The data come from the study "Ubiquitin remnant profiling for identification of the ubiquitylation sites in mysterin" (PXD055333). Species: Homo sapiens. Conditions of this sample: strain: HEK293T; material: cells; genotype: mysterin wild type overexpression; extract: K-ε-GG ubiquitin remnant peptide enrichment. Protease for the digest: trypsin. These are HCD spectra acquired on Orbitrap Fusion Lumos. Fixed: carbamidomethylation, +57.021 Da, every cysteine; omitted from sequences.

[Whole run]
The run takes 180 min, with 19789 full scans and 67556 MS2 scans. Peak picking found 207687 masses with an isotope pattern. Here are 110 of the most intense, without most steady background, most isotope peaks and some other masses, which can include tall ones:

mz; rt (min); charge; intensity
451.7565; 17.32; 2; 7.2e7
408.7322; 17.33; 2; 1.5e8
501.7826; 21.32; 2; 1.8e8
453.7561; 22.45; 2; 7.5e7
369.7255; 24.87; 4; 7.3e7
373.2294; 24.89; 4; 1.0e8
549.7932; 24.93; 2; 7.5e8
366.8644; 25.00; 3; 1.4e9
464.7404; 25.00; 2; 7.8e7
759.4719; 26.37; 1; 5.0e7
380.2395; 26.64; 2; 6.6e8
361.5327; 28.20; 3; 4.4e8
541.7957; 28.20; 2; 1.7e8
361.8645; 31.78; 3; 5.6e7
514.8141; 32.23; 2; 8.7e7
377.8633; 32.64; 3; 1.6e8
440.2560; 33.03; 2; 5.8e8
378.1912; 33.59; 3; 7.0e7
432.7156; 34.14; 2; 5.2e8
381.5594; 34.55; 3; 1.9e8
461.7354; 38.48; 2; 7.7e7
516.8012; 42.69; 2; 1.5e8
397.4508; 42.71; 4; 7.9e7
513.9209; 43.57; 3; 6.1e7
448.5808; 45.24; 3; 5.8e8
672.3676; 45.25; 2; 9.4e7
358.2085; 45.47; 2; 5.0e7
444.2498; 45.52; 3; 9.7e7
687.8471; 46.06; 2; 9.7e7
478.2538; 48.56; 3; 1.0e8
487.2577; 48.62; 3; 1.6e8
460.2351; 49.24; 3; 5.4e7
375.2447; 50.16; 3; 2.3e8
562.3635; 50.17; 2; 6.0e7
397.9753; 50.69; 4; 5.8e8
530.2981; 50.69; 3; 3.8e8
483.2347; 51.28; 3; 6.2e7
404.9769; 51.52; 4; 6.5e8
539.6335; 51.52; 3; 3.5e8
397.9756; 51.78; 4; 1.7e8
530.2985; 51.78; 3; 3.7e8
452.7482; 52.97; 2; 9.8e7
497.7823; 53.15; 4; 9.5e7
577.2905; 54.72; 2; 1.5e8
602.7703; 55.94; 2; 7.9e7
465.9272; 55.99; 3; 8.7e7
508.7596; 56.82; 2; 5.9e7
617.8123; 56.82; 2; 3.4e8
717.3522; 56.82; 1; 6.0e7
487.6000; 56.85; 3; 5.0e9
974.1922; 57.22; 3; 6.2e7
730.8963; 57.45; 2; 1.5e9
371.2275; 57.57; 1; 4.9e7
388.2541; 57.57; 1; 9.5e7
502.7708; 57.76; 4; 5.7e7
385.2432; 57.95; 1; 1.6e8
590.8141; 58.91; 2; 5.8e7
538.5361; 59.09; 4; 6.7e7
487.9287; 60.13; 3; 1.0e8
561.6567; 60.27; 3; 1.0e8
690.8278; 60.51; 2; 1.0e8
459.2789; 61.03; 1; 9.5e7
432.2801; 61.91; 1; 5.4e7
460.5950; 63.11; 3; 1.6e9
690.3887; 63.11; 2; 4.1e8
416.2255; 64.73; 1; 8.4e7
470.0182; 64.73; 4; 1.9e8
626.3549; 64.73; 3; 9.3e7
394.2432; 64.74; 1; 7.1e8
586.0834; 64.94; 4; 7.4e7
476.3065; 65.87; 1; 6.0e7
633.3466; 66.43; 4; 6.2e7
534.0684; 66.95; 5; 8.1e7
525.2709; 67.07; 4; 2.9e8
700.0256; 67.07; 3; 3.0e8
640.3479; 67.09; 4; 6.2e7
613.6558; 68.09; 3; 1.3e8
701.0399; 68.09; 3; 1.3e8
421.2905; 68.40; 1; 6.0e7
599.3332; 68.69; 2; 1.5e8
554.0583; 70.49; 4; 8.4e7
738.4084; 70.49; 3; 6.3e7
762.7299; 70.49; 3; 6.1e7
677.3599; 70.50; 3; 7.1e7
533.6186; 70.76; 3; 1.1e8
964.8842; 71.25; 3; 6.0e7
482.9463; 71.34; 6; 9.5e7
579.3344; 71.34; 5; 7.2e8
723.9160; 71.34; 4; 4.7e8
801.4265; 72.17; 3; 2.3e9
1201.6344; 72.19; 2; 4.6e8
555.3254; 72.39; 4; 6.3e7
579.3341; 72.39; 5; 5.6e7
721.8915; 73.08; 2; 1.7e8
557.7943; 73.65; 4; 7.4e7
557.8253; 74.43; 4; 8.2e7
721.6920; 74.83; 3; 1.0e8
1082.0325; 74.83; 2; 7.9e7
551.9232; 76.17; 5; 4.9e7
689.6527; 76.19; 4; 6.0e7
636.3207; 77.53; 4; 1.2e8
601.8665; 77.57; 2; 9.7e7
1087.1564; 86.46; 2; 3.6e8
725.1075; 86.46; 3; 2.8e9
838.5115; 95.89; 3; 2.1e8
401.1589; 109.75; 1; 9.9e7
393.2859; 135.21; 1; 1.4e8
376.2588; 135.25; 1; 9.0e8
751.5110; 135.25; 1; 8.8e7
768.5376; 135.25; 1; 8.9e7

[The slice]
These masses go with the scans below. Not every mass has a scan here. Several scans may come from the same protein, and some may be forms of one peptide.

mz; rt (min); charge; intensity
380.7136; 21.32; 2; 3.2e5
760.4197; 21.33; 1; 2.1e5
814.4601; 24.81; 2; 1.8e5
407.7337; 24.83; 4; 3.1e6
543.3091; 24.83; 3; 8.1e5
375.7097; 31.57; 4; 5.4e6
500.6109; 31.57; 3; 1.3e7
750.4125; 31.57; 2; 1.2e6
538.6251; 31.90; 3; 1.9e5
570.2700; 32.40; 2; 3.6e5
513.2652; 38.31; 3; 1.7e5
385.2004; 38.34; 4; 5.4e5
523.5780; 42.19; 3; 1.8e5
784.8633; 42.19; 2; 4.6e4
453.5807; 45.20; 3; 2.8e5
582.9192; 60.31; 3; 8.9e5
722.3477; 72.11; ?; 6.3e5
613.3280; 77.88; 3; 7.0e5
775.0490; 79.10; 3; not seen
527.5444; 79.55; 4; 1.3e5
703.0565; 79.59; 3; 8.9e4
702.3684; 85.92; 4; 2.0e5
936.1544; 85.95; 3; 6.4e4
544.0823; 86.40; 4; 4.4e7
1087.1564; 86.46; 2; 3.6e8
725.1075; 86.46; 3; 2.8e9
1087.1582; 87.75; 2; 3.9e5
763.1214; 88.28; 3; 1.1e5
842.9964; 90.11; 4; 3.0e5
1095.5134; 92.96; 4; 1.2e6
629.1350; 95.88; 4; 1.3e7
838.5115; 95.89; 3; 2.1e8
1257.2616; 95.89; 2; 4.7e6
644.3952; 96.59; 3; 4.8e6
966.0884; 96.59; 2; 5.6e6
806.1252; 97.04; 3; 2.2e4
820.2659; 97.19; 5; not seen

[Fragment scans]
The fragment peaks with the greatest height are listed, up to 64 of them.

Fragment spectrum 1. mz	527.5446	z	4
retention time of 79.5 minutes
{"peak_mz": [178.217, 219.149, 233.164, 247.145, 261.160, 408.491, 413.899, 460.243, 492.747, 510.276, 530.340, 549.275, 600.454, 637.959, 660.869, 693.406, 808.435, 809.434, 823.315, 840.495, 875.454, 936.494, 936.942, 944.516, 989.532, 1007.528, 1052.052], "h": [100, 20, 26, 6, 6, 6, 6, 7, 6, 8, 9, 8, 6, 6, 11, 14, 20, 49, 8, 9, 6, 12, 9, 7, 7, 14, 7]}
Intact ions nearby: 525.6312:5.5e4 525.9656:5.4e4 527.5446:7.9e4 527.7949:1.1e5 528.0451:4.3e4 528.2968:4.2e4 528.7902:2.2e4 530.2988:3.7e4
Explained peaks: 530.340: y3 | 693.406: y4 | 808.435: y5 | 936.494: y6 | 1007.528: y7 | 261.160: b2 | 233.164: a2
Best hit: FIDKQLELLAQDYK[+114.0429]LR - high, 90%

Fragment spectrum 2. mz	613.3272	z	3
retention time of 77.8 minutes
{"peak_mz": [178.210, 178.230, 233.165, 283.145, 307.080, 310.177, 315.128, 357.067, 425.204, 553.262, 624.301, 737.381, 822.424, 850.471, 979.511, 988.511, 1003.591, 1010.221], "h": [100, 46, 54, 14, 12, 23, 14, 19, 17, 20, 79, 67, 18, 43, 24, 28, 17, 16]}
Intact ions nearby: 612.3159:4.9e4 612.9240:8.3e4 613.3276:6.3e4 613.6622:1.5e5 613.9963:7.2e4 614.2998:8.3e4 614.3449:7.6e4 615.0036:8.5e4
Explained peaks: 310.177: y2 | 425.204: y3 | 553.262: y4 | 624.301: y5 | 737.381: y6 | 850.471: y7 | 979.511: y8 | 988.511: b7 | 233.165: a2 | 315.128: internal AQD
Best hit: FIDK[+114.0429]QLELLAQDYK - very high, 99%

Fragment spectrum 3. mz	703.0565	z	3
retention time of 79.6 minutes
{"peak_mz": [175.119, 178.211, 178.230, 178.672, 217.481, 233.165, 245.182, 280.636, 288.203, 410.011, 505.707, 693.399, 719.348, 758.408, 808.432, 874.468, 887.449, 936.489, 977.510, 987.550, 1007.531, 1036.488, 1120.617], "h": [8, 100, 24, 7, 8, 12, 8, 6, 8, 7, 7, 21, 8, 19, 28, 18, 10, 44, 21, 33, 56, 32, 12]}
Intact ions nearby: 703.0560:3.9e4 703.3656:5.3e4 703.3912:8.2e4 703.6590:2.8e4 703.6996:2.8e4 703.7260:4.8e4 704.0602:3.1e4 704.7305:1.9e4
The same neutral mass as scan 1, at another charge and at about the same time. The peaks in common include that scan's y4, y5, y6 and y7.
Explained peaks: 175.119: y1 | 288.203: y2 | 693.399: y4 | 808.432: y5 | 936.489: y6 | 1007.531: y7 | 1120.617: y8 | 874.468: b7 | 987.550: b8 | 233.165: a2
Best hit: FIDKQLELLAQDYK[+114.0429]LR - very high, 99%

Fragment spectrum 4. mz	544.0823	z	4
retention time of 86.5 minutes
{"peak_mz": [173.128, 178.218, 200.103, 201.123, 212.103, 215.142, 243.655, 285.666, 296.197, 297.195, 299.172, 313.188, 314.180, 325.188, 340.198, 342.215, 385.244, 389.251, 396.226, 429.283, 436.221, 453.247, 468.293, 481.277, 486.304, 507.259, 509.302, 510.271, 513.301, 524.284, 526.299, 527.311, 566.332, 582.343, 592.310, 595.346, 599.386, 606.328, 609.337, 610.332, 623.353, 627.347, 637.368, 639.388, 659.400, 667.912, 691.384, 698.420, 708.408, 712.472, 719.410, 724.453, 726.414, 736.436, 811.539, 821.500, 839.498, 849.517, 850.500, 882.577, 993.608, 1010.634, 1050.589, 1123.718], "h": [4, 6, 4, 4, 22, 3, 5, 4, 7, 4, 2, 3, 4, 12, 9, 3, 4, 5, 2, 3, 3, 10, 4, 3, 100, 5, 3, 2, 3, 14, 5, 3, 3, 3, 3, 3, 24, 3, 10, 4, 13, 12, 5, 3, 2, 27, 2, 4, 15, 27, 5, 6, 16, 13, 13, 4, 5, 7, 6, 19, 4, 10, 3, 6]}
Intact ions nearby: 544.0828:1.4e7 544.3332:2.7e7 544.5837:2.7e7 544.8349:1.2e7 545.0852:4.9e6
Explained peaks: 389.251: y2 | 486.304: y3 | 243.655: y3²⁺ | 599.386: y4 | 712.472: y5 | 811.539: y6 | 882.577: y7 | 1010.634: y8 | 1123.718: y9 | 667.912: y11²⁺ | 724.453: y12²⁺ | 201.123: b2 | 385.244: b4 | 513.301: b5 | 627.347: b7 | 726.414: b8 | 839.498: b9 | 1050.589: b11 | 468.293: y3-H2O | 993.608: y8-NH3 | 659.400: y11-NH3²⁺ | 296.197: b3-H2O | 609.337: b7-H2O | 708.408: b8-H2O | 173.128: a2 | 698.420: a8 | 200.103: internal AQ | 212.103: internal PN | 299.172: internal QAV | 313.188: internal IAQ | 325.188: internal LPN | 340.198: internal PK[+114.0429] | 453.247: internal PNIQ | 524.284: internal PNIQA | 623.353: internal PNIQAV
Best hit: VTIAQGGVLPNIQAVLLPK[+114.0429]K - very high, 99%

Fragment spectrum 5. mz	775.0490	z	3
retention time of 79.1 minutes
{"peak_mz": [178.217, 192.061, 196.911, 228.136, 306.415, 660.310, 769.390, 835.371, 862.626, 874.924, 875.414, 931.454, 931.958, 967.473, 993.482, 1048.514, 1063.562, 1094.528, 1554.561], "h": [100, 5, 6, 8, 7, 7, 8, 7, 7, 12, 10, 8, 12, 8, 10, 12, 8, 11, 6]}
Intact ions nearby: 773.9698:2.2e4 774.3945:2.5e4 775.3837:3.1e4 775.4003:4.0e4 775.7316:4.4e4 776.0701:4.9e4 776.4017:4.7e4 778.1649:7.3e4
Explained peaks: 874.924: y14²⁺ | 931.454: y15²⁺ | 1048.514: y17²⁺ | 228.136: b2 | 660.310: y6-NH3 | 931.958: y15²⁺ isotope
Best hit: LNYAIFDEGHMLK[+114.0429]NMGSIR - low, 60%; else none of these - low, 40%

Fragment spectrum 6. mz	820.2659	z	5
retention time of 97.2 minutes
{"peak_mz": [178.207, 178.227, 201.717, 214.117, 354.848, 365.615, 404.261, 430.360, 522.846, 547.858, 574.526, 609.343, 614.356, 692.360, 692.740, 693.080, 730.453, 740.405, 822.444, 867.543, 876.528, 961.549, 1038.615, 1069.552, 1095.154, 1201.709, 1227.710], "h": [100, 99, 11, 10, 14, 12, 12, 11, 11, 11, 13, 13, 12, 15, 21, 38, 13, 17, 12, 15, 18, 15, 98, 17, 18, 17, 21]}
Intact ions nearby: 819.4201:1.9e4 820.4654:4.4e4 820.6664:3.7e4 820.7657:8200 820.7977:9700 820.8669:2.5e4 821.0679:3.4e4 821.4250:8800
Explained peaks: 1227.710: y11 | 614.356: y11²⁺ | 876.528: y16²⁺ | 1038.615: y19²⁺ | 692.740: y19³⁺ | 1095.154: y20²⁺ | 1201.709: y23²⁺ | 1069.552: b9 | 692.360: b13²⁺ | 214.117: internal GGV | 693.080: y19³⁺ isotope
Best hit: NDEELNKLLGGVTIAQGGVLPNIQAVLLPK[+114.0429]KTSATVGPK - very low, 30%; else NDEELNKLLGGVTIAQGGVLPNIQAVLLPKK[+114.0429]TSATVGPK - very low, 25%; else none of these - low, 45%
The fragments leave the site open.

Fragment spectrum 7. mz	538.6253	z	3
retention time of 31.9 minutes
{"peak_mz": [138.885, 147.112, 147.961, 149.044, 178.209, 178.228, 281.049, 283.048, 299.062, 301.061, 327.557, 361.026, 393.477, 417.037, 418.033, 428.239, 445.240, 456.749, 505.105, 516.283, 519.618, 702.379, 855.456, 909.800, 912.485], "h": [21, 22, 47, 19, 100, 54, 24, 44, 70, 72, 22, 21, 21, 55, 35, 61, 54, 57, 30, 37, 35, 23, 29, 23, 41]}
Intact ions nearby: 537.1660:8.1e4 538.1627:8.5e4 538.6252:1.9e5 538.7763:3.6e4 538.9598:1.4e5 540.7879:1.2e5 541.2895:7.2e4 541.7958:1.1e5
Explained peaks: 147.112: y1 | 445.240: y5 | 516.283: y6 | 855.456: y8 | 428.239: y8²⁺ | 912.485: y9 | 456.749: y9²⁺ | 702.379: b6
Best hit: K[+114.0429]TSATVGPK[+114.0429]APSGGK - low, 40%; else none of these - low, 60%

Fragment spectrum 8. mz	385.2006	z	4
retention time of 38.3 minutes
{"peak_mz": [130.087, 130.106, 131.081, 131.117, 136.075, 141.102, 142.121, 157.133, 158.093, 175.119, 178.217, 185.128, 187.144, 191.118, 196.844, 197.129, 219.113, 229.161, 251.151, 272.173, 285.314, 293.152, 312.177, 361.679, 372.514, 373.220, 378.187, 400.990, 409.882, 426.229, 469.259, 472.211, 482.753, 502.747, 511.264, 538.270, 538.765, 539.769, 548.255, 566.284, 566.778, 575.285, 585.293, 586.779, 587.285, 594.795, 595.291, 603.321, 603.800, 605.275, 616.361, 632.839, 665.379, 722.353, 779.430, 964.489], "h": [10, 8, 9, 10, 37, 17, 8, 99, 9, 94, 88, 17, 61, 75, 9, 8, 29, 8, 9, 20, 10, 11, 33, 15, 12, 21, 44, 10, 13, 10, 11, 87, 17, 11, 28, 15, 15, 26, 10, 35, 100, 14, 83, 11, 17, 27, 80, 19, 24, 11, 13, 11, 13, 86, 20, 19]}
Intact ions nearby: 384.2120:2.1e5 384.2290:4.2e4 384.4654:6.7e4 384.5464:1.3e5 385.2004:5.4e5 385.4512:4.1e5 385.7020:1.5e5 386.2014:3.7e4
Explained peaks: 175.119: y1 | 312.177: y2 | 472.211: y3 | 585.293: y4 | 293.152: y4²⁺ | 722.353: y5 | 361.679: y5²⁺ | 964.489: y6 | 482.753: y6²⁺ | 539.769: y7²⁺ | 603.800: y8²⁺ | 219.113: b2 | 158.093: y1-NH3 | 595.291: y8-NH3²⁺ | 191.118: a2 | 157.133: internal AI-CO | 185.128: internal AI | 251.151: internal HL
Best hit: FAIQNK[+114.0429]HLCHR - very high, 99%

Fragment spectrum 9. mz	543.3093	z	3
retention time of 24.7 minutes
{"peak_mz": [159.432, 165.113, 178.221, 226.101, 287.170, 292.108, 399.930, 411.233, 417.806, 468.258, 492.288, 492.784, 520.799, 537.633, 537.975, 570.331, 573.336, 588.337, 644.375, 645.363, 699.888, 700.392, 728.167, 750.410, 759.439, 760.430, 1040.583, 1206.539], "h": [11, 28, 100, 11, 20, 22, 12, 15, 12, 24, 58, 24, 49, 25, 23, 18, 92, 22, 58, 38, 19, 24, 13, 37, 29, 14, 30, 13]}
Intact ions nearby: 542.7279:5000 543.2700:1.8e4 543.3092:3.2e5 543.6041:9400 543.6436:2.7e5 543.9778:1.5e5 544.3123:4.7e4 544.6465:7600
Explained peaks: 573.336: y6 | 287.170: y6²⁺ | 644.375: y7 | 492.288: y9²⁺ | 1040.583: y10 | 520.799: y10²⁺ | 570.331: y11²⁺ | 699.888: y14²⁺ | 750.410: y15²⁺ | 588.337: b6 | 645.363: b7 | 492.784: b9²⁺ | 537.633: prec-NH3³⁺ | 411.233: internal PK[+114.0429]A | 468.258: internal GPK[+114.0429]A | 700.392: y14²⁺ isotope
Best hit: KTSATVGPK[+114.0429]APSGGKK - high, 90%

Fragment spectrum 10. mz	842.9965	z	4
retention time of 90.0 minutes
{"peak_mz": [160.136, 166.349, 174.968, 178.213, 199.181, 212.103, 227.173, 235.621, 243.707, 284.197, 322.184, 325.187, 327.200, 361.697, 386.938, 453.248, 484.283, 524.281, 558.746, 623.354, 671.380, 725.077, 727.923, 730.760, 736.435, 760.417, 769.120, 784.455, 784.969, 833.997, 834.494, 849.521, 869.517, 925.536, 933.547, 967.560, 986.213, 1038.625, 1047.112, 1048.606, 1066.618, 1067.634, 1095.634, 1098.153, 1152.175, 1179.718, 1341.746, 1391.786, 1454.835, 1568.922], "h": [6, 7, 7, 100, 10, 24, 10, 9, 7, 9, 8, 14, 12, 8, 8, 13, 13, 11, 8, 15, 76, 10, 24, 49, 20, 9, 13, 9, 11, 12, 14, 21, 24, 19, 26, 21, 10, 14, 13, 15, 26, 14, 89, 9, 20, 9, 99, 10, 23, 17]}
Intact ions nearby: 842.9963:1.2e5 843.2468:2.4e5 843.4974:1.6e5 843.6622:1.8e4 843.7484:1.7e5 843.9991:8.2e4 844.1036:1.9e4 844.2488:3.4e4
Explained peaks: none
Best hit: no peptide assigned

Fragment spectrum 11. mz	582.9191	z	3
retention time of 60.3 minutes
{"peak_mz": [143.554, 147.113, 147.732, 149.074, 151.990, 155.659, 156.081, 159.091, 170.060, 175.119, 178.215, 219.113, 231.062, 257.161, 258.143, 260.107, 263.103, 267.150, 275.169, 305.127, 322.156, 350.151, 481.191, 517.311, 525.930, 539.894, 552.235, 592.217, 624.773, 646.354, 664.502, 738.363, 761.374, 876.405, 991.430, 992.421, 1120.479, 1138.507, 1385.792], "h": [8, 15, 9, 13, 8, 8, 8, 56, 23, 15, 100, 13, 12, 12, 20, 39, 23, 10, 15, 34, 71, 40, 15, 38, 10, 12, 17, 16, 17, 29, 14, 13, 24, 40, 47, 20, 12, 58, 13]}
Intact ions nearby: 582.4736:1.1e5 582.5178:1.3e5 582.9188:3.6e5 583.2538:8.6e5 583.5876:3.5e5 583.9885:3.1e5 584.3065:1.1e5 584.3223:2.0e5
Explained peaks: 147.113: y1 | 275.169: y2 | 517.311: y3 | 646.354: y4 | 761.374: y5 | 876.405: y6 | 991.430: y7 | 1138.507: y8 | 350.151: b2 | 481.191: b3 | 257.161: y2-H2O | 258.143: y2-NH3 | 1120.479: y8-H2O | 624.773: y9-H2O²⁺ | 592.217: b4-NH3 | 322.156: a2 | 231.062: internal DD | 260.107: internal MQ | 263.103: internal FD | 159.091: imm(W)
Best hit: WYMQFDDDEK[+114.0429]QK - very high, 99%

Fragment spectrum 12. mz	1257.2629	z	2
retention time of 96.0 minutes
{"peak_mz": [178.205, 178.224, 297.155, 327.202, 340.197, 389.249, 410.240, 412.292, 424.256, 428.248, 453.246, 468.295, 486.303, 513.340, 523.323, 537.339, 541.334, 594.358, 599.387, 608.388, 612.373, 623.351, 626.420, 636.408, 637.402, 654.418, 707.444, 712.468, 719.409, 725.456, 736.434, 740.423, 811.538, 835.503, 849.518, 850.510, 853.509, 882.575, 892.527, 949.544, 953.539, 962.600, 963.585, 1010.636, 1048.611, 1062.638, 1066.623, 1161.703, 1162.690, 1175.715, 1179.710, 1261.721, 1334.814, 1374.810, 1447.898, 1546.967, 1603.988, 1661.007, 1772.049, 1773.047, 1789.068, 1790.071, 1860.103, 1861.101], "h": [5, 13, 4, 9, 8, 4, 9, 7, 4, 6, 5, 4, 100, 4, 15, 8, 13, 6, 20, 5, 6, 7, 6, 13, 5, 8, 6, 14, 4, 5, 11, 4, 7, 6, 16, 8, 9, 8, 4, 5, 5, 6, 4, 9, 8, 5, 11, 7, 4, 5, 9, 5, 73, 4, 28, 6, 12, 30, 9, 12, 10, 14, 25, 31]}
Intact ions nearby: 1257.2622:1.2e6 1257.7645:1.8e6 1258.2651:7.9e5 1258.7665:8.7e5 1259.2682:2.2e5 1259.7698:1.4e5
Compared with scan 4, the neutral mass is about 340.21 Da heavier. The peaks in common include scan 4's y2, y3, y4, y5, y6, y7 and y8. Shifted by that mass: scan 4's b2 to 541.334 (b6 here), b4 to 725.456 (b8 here), b5 to 853.509 (b9 here), b8 to 1066.623 (b12 here), b9 to 1179.710 (b13 here).
Explained peaks: 389.249: y2 | 486.303: y3 | 599.387: y4 | 712.468: y5 | 811.538: y6 | 882.575: y7 | 1010.636: y8 | 1334.814: y11 | 1447.898: y12 | 1546.967: y13 | 1603.988: y14 | 1661.007: y15 | 1789.068: y16 | 1860.103: y17 | 541.334: b6 | 654.418: b7 | 725.456: b8 | 853.509: b9 | 1066.623: b12 | 1179.710: b13 | 468.295: y3-H2O | 1772.049: y16-NH3 | 523.323: b6-H2O | 636.408: b7-H2O | 707.444: b8-H2O | 835.503: b9-H2O | 892.527: b10-H2O | 949.544: b11-H2O | 1048.611: b12-H2O | 1161.703: b13-H2O | 1162.690: b13-NH3 | 513.340: a6 | 626.420: a7 | 327.202: internal LGGV | 340.197: internal PK[+114.0429] | 424.256: internal VLPN | 453.246: internal PNIQ | 623.351: internal PNIQAV | 1773.047: y16-NH3 isotope | 1790.071: y16 isotope | 1861.101: y17 isotope
Best hit: LLGGVTIAQGGVLPNIQAVLLPK[+114.0429]K - very high, 99%

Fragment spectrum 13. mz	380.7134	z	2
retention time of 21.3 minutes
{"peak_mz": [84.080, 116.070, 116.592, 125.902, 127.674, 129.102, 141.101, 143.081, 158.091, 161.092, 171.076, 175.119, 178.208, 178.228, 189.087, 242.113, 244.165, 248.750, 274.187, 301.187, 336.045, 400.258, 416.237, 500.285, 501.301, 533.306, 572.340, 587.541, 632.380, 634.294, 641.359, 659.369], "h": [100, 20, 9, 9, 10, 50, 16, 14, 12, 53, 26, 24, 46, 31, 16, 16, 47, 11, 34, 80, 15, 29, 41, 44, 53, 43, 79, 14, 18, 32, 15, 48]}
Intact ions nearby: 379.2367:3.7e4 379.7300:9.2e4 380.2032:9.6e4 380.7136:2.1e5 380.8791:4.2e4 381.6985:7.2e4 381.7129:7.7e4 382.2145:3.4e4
Explained peaks: 244.165: y2 | 301.187: y3 | 400.258: y4 | 501.301: y5 | 572.340: y6 | 659.369: y7 | 189.087: b2 | 129.102: y1-H2O | 641.359: y7-H2O | 171.076: b2-H2O | 242.113: b3-H2O | 161.092: a2 | 84.080: imm(K-NH3)
Best hit: TSATVGPK - very high, 99%

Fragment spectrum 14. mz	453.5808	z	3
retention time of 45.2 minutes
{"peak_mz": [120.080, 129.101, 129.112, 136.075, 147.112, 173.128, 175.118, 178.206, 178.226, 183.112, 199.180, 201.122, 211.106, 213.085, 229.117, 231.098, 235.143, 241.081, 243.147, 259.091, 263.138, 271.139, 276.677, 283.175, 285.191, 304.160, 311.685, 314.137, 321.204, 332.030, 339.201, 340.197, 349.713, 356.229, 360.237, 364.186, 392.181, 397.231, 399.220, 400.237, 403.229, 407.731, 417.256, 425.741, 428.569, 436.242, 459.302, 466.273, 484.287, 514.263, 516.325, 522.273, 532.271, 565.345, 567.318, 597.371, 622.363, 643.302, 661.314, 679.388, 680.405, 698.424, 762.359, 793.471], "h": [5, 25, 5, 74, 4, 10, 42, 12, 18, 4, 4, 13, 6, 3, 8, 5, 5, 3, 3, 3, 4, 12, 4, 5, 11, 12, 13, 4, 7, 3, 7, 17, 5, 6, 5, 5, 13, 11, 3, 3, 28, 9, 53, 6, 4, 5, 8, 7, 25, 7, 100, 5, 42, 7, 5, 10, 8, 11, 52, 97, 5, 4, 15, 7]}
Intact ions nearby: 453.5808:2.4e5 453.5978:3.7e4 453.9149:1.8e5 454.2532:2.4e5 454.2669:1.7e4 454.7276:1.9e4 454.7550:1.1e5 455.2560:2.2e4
Explained peaks: 175.118: y1 | 304.160: y2 | 403.229: y3 | 532.271: y4 | 661.314: y5 | 762.359: y6 | 356.229: b2 | 484.287: b3 | 597.371: b4 | 698.424: b5 | 349.713: b5²⁺ | 514.263: y4-H2O | 643.302: y5-H2O | 339.201: b2-NH3 | 466.273: b3-H2O | 680.405: b5-H2O | 129.112: imm(R)
Best hit: IK[+114.0429]QITEEVER - very high, 99%

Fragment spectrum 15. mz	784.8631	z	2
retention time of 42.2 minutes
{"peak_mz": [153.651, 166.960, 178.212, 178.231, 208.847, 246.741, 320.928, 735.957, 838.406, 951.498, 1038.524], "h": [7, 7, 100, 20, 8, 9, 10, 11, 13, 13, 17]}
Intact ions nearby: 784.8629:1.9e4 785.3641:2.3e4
Explained peaks: 838.406: y5 | 951.498: y6 | 1038.524: y7
Best hit: SADEQSIYEK[+114.0429]ER - high, 90%

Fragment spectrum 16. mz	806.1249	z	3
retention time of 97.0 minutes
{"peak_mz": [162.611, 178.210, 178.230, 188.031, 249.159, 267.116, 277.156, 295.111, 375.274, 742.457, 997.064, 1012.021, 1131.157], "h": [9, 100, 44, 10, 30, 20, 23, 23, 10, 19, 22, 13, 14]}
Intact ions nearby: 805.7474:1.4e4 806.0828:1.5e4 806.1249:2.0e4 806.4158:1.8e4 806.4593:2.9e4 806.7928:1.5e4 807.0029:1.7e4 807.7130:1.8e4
Explained peaks: 742.457: y6 | 997.064: y17²⁺ | 277.156: b2 | 249.159: a2
Best hit: YIFPTLDK[+114.0429]PSVVSLQNLIVR - low, 60%; else none of these - low, 40%

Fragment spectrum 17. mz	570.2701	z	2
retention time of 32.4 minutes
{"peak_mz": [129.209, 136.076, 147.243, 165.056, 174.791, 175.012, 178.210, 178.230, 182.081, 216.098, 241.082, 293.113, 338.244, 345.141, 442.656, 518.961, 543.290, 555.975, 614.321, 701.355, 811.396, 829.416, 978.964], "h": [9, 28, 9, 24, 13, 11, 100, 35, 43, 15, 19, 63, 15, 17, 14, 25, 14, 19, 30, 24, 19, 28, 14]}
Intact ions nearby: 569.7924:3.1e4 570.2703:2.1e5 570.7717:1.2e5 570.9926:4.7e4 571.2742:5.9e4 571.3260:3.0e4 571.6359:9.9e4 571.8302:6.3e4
Explained peaks: 182.081: y1 | 543.290: b4 | 614.321: b5 | 701.355: b6 | 829.416: b7 | 293.113: y2-H2O | 811.396: b7-H2O | 216.098: internal SQ | 345.141: internal SQE | 136.076: imm(Y)
Best hit: K[+114.0429]ATQASQEY - very high, 99%

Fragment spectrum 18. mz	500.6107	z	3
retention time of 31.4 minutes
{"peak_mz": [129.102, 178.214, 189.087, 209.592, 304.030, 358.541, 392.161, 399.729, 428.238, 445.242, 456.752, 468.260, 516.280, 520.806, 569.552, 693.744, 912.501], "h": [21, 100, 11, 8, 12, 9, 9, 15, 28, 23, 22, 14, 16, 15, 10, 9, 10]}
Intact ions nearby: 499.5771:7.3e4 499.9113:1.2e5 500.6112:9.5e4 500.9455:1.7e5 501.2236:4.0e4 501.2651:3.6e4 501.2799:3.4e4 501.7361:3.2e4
Compared with scan 9, this peptide measures about 128.10 Da lighter. Shifted by that mass, divided by the ion's charge: that scan's y6 to 445.242 (y5 here), y7 to 516.280 (y6 here), y9²⁺ to 428.238 (y8²⁺ here), y10 to 912.501 (y9 here), y10²⁺ to 456.752 (y9²⁺ here).
Explained peaks: 445.242: y5 | 516.280: y6 | 428.238: y8²⁺ | 912.501: y9 | 456.752: y9²⁺ | 129.102: y1-H2O | 468.260: internal GPK[+114.0429]A
Best hit: KTSATVGPK[+114.0429]APSGGK - high, 85%; else none of these - very low, 15%

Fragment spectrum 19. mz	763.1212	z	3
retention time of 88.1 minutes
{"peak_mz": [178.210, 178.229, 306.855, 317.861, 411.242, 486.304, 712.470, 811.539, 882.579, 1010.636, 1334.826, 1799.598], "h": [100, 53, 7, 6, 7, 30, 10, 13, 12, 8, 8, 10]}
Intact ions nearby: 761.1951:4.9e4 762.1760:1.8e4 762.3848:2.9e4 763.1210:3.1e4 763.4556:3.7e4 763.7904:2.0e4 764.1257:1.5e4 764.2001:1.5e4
Compared with scan 4, this peptide measures about 114.04 Da heavier. Shared peaks include scan 4's y3, y5, y6, y7 and y8.
Explained peaks: 486.304: y3 | 712.470: y5 | 811.539: y6 | 882.579: y7 | 1010.636: y8 | 1334.826: y11
Best hit: GGVTIAQGGVLPNIQAVLLPK[+114.0429]K - high, 85%; else none of these - very low, 15%

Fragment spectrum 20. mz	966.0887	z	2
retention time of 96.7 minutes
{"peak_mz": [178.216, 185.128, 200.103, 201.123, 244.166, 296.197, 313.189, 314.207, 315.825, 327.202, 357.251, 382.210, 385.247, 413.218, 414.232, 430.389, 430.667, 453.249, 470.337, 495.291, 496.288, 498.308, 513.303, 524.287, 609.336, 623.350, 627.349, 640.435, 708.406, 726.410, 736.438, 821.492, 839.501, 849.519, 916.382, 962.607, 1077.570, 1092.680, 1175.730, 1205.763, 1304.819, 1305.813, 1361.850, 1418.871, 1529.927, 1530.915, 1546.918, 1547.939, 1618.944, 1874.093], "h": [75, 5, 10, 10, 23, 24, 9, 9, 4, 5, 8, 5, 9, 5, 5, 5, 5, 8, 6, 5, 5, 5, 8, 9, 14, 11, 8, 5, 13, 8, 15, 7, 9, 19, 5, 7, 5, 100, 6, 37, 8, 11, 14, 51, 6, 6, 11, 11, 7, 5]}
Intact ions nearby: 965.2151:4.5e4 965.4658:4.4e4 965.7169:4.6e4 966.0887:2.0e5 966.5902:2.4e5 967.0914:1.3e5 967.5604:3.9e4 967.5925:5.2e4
Relative to scan 4, this peptide measures about 242.14 Da lighter. Recurring here: scan 4's b2, b4, b5, b7, b8 and b9. Shifted by that mass: scan 4's y3 to 244.166 (y2 here), y4 to 357.251 (y3 here), y5 to 470.337 (y4 here), y7 to 640.435 (y6 here).
Explained peaks: 244.166: y2 | 357.251: y3 | 470.337: y4 | 640.435: y6 | 498.308: y9²⁺ | 1092.680: y10 | 1205.763: y11 | 1304.819: y12 | 1361.850: y13 | 1418.871: y14 | 1546.918: y15 | 201.123: b2 | 314.207: b3 | 385.247: b4 | 513.303: b5 | 627.349: b7 | 726.410: b8 | 839.501: b9 | 1529.927: y15-NH3 | 296.197: b3-H2O | 495.291: b5-H2O | 609.336: b7-H2O | 708.406: b8-H2O | 821.492: b9-H2O | 185.128: internal IA | 200.103: internal AQ | 313.189: internal IAQ | 327.202: internal GGVL | 414.232: internal TIAQ | 453.249: internal PNIQ | 623.350: internal PNIQAV | 1305.813: y12 isotope
Best hit: VTIAQGGVLPNIQAVLLPK - very high, 99%

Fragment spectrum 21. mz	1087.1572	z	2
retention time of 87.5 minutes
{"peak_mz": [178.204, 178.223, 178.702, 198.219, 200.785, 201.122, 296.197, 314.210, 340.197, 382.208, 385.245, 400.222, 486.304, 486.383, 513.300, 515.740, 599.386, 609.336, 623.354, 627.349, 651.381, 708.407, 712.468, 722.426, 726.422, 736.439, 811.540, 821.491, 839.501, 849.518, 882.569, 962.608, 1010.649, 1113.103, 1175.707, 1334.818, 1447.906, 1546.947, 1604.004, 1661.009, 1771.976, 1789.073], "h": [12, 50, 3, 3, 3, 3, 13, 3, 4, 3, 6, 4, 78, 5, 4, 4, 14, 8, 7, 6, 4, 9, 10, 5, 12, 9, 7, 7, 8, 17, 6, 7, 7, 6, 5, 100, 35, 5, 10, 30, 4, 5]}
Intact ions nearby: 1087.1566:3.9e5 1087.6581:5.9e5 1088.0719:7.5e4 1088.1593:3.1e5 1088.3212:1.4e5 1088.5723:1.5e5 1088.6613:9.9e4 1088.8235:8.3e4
The same neutral mass as scan 4, at another charge. Shared peaks include that scan's b8, b9, y3, y4, y5, y6, y7 and y8.
Explained peaks: 486.304: y3 | 599.386: y4 | 712.468: y5 | 811.540: y6 | 882.569: y7 | 1010.649: y8 | 1334.818: y11 | 1447.906: y12 | 1546.947: y13 | 1604.004: y14 | 1661.009: y15 | 1789.073: y16 | 201.122: b2 | 314.210: b3 | 385.245: b4 | 513.300: b5 | 627.349: b7 | 726.422: b8 | 839.501: b9 | 296.197: b3-H2O | 609.336: b7-H2O | 708.407: b8-H2O | 821.491: b9-H2O | 340.197: internal PK[+114.0429] | 623.354: internal PNIQAV
Best hit: VTIAQGGVLPNIQAVLLPK[+114.0429]K - very high, 98%

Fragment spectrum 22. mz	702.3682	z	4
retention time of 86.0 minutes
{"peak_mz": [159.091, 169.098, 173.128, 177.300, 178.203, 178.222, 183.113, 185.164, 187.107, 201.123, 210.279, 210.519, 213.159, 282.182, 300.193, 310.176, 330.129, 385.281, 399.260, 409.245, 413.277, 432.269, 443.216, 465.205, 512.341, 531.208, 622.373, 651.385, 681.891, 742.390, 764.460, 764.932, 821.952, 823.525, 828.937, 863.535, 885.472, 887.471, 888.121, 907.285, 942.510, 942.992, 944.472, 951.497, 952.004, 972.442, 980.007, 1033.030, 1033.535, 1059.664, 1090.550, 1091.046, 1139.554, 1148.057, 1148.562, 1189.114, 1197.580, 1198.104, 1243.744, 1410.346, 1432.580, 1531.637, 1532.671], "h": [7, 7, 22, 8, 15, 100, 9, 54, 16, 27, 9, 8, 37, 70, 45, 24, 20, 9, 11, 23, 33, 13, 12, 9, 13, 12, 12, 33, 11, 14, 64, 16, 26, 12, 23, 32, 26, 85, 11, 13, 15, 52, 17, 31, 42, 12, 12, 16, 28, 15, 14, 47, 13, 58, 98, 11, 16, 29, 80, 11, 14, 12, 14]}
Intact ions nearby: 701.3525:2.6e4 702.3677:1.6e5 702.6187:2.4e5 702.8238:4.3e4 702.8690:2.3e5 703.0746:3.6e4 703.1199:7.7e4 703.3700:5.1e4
Explained peaks: 310.176: y2 | 409.245: y3 | 651.385: y4 | 764.460: y5 | 863.535: y6 | 432.269: y6²⁺ | 1059.664: y8 | 1243.744: y10 | 622.373: y10²⁺ | 821.952: y13²⁺ | 887.471: y14²⁺ | 951.497: y15²⁺ | 1033.030: y16²⁺ | 1090.550: y17²⁺ | 1148.057: y18²⁺ | 1197.580: y19²⁺ | 201.123: b2 | 300.193: b3 | 413.277: b4 | 512.341: b5 | 742.390: b7 | 1033.535: b9 | 681.891: y11-H2O²⁺ | 942.510: y15-H2O²⁺ | 942.992: y15-NH3²⁺ | 1139.554: y18-NH3²⁺ | 183.113: b2-H2O | 282.182: b3-H2O | 173.128: a2 | 385.281: a4 | 169.098: internal SV-H2O | 185.164: internal VL-CO | 187.107: internal SV | 213.159: internal VL | 330.129: internal VDD | 399.260: internal SVLV | 443.216: internal LVDD | 952.004: y15²⁺ isotope | 1148.562: y18²⁺ isotope
Best hit: LSVLVDDYQMDFHPSPVVLK[+114.0429]VYK - very high, 99%

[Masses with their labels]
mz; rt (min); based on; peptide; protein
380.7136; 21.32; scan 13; TSATVGPK; H2AX
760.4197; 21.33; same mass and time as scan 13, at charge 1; TSATVGPK; H2AX
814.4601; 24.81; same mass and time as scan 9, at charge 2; KTSATVGPK[+114.0429]APSGGKK; H2AX
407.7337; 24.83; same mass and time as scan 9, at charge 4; KTSATVGPK[+114.0429]APSGGKK; H2AX
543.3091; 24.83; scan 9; KTSATVGPK[+114.0429]APSGGKK; H2AX
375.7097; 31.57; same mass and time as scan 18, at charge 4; KTSATVGPK[+114.0429]APSGGK; H2AX
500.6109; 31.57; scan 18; KTSATVGPK[+114.0429]APSGGK; H2AX
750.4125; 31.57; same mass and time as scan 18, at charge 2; KTSATVGPK[+114.0429]APSGGK; H2AX
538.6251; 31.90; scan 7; K[+114.0429]TSATVGPK[+114.0429]APSGGK (only a guess); H2AX, if the peptide is right
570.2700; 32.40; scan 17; K[+114.0429]ATQASQEY; H2AX
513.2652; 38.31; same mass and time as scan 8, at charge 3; FAIQNK[+114.0429]HLCHR; ATF3
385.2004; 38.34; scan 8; FAIQNK[+114.0429]HLCHR; ATF3
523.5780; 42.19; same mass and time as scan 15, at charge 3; SADEQSIYEK[+114.0429]ER; SMARCAD1
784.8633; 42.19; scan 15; SADEQSIYEK[+114.0429]ER; SMARCAD1
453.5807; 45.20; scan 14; IK[+114.0429]QITEEVER; MFN2
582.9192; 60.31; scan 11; WYMQFDDDEK[+114.0429]QK; AP2S1
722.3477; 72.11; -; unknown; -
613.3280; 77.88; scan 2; FIDK[+114.0429]QLELLAQDYK; MFN2
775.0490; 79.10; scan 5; LNYAIFDEGHMLK[+114.0429]NMGSIR (uncertain); SMARCAD1, if the peptide is right
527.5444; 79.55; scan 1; FIDKQLELLAQDYK[+114.0429]LR; MFN2
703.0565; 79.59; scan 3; FIDKQLELLAQDYK[+114.0429]LR; MFN2
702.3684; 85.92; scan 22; LSVLVDDYQMDFHPSPVVLK[+114.0429]VYK; MFN2
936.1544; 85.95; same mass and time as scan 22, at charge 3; LSVLVDDYQMDFHPSPVVLK[+114.0429]VYK; MFN2
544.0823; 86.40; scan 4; VTIAQGGVLPNIQAVLLPK[+114.0429]K; H2AX (or a close relative)
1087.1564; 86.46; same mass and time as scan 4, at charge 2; VTIAQGGVLPNIQAVLLPK[+114.0429]K; H2AX (or a close relative)
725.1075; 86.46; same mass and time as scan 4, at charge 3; VTIAQGGVLPNIQAVLLPK[+114.0429]K; H2AX (or a close relative)
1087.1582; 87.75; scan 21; VTIAQGGVLPNIQAVLLPK[+114.0429]K; H2AX (or a close relative)
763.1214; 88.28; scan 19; GGVTIAQGGVLPNIQAVLLPK[+114.0429]K; H2AX (or a close relative)
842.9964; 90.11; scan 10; unknown; -
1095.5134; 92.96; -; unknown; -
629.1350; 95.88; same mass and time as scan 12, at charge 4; LLGGVTIAQGGVLPNIQAVLLPK[+114.0429]K; H2AX (or a close relative)
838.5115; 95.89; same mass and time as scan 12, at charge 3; LLGGVTIAQGGVLPNIQAVLLPK[+114.0429]K; H2AX (or a close relative)
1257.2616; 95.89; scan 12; LLGGVTIAQGGVLPNIQAVLLPK[+114.0429]K; H2AX (or a close relative)
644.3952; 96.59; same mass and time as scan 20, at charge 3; VTIAQGGVLPNIQAVLLPK; H2AX (or a close relative)
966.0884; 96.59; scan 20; VTIAQGGVLPNIQAVLLPK; H2AX (or a close relative)
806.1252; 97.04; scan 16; YIFPTLDK[+114.0429]PSVVSLQNLIVR (uncertain); ARHGEF2, if the peptide is right
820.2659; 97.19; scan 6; NDEELNKLLGGVTIAQGGVLPNIQAVLLPK[+114.0429]KTSATVGPK (only a guess); H2AX, if the peptide is right

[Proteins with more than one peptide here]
- Scans 1, 2, 3, 14 and 22: 4 peptides of Mitofusin-2 (MFN2, O95140). These scans cover residues 403-428 and 441-463 of its 757 residues.
- Scans 4, 9, 12, 13, 17, 18, 19, 20 and 21: 8 peptides of Histone H2AX (H2AX, P16104). These scans cover residues 97-143 of its 143 residues. 4 of the peptides could also come from a close relative. Scans 6 and 7 may belong here too.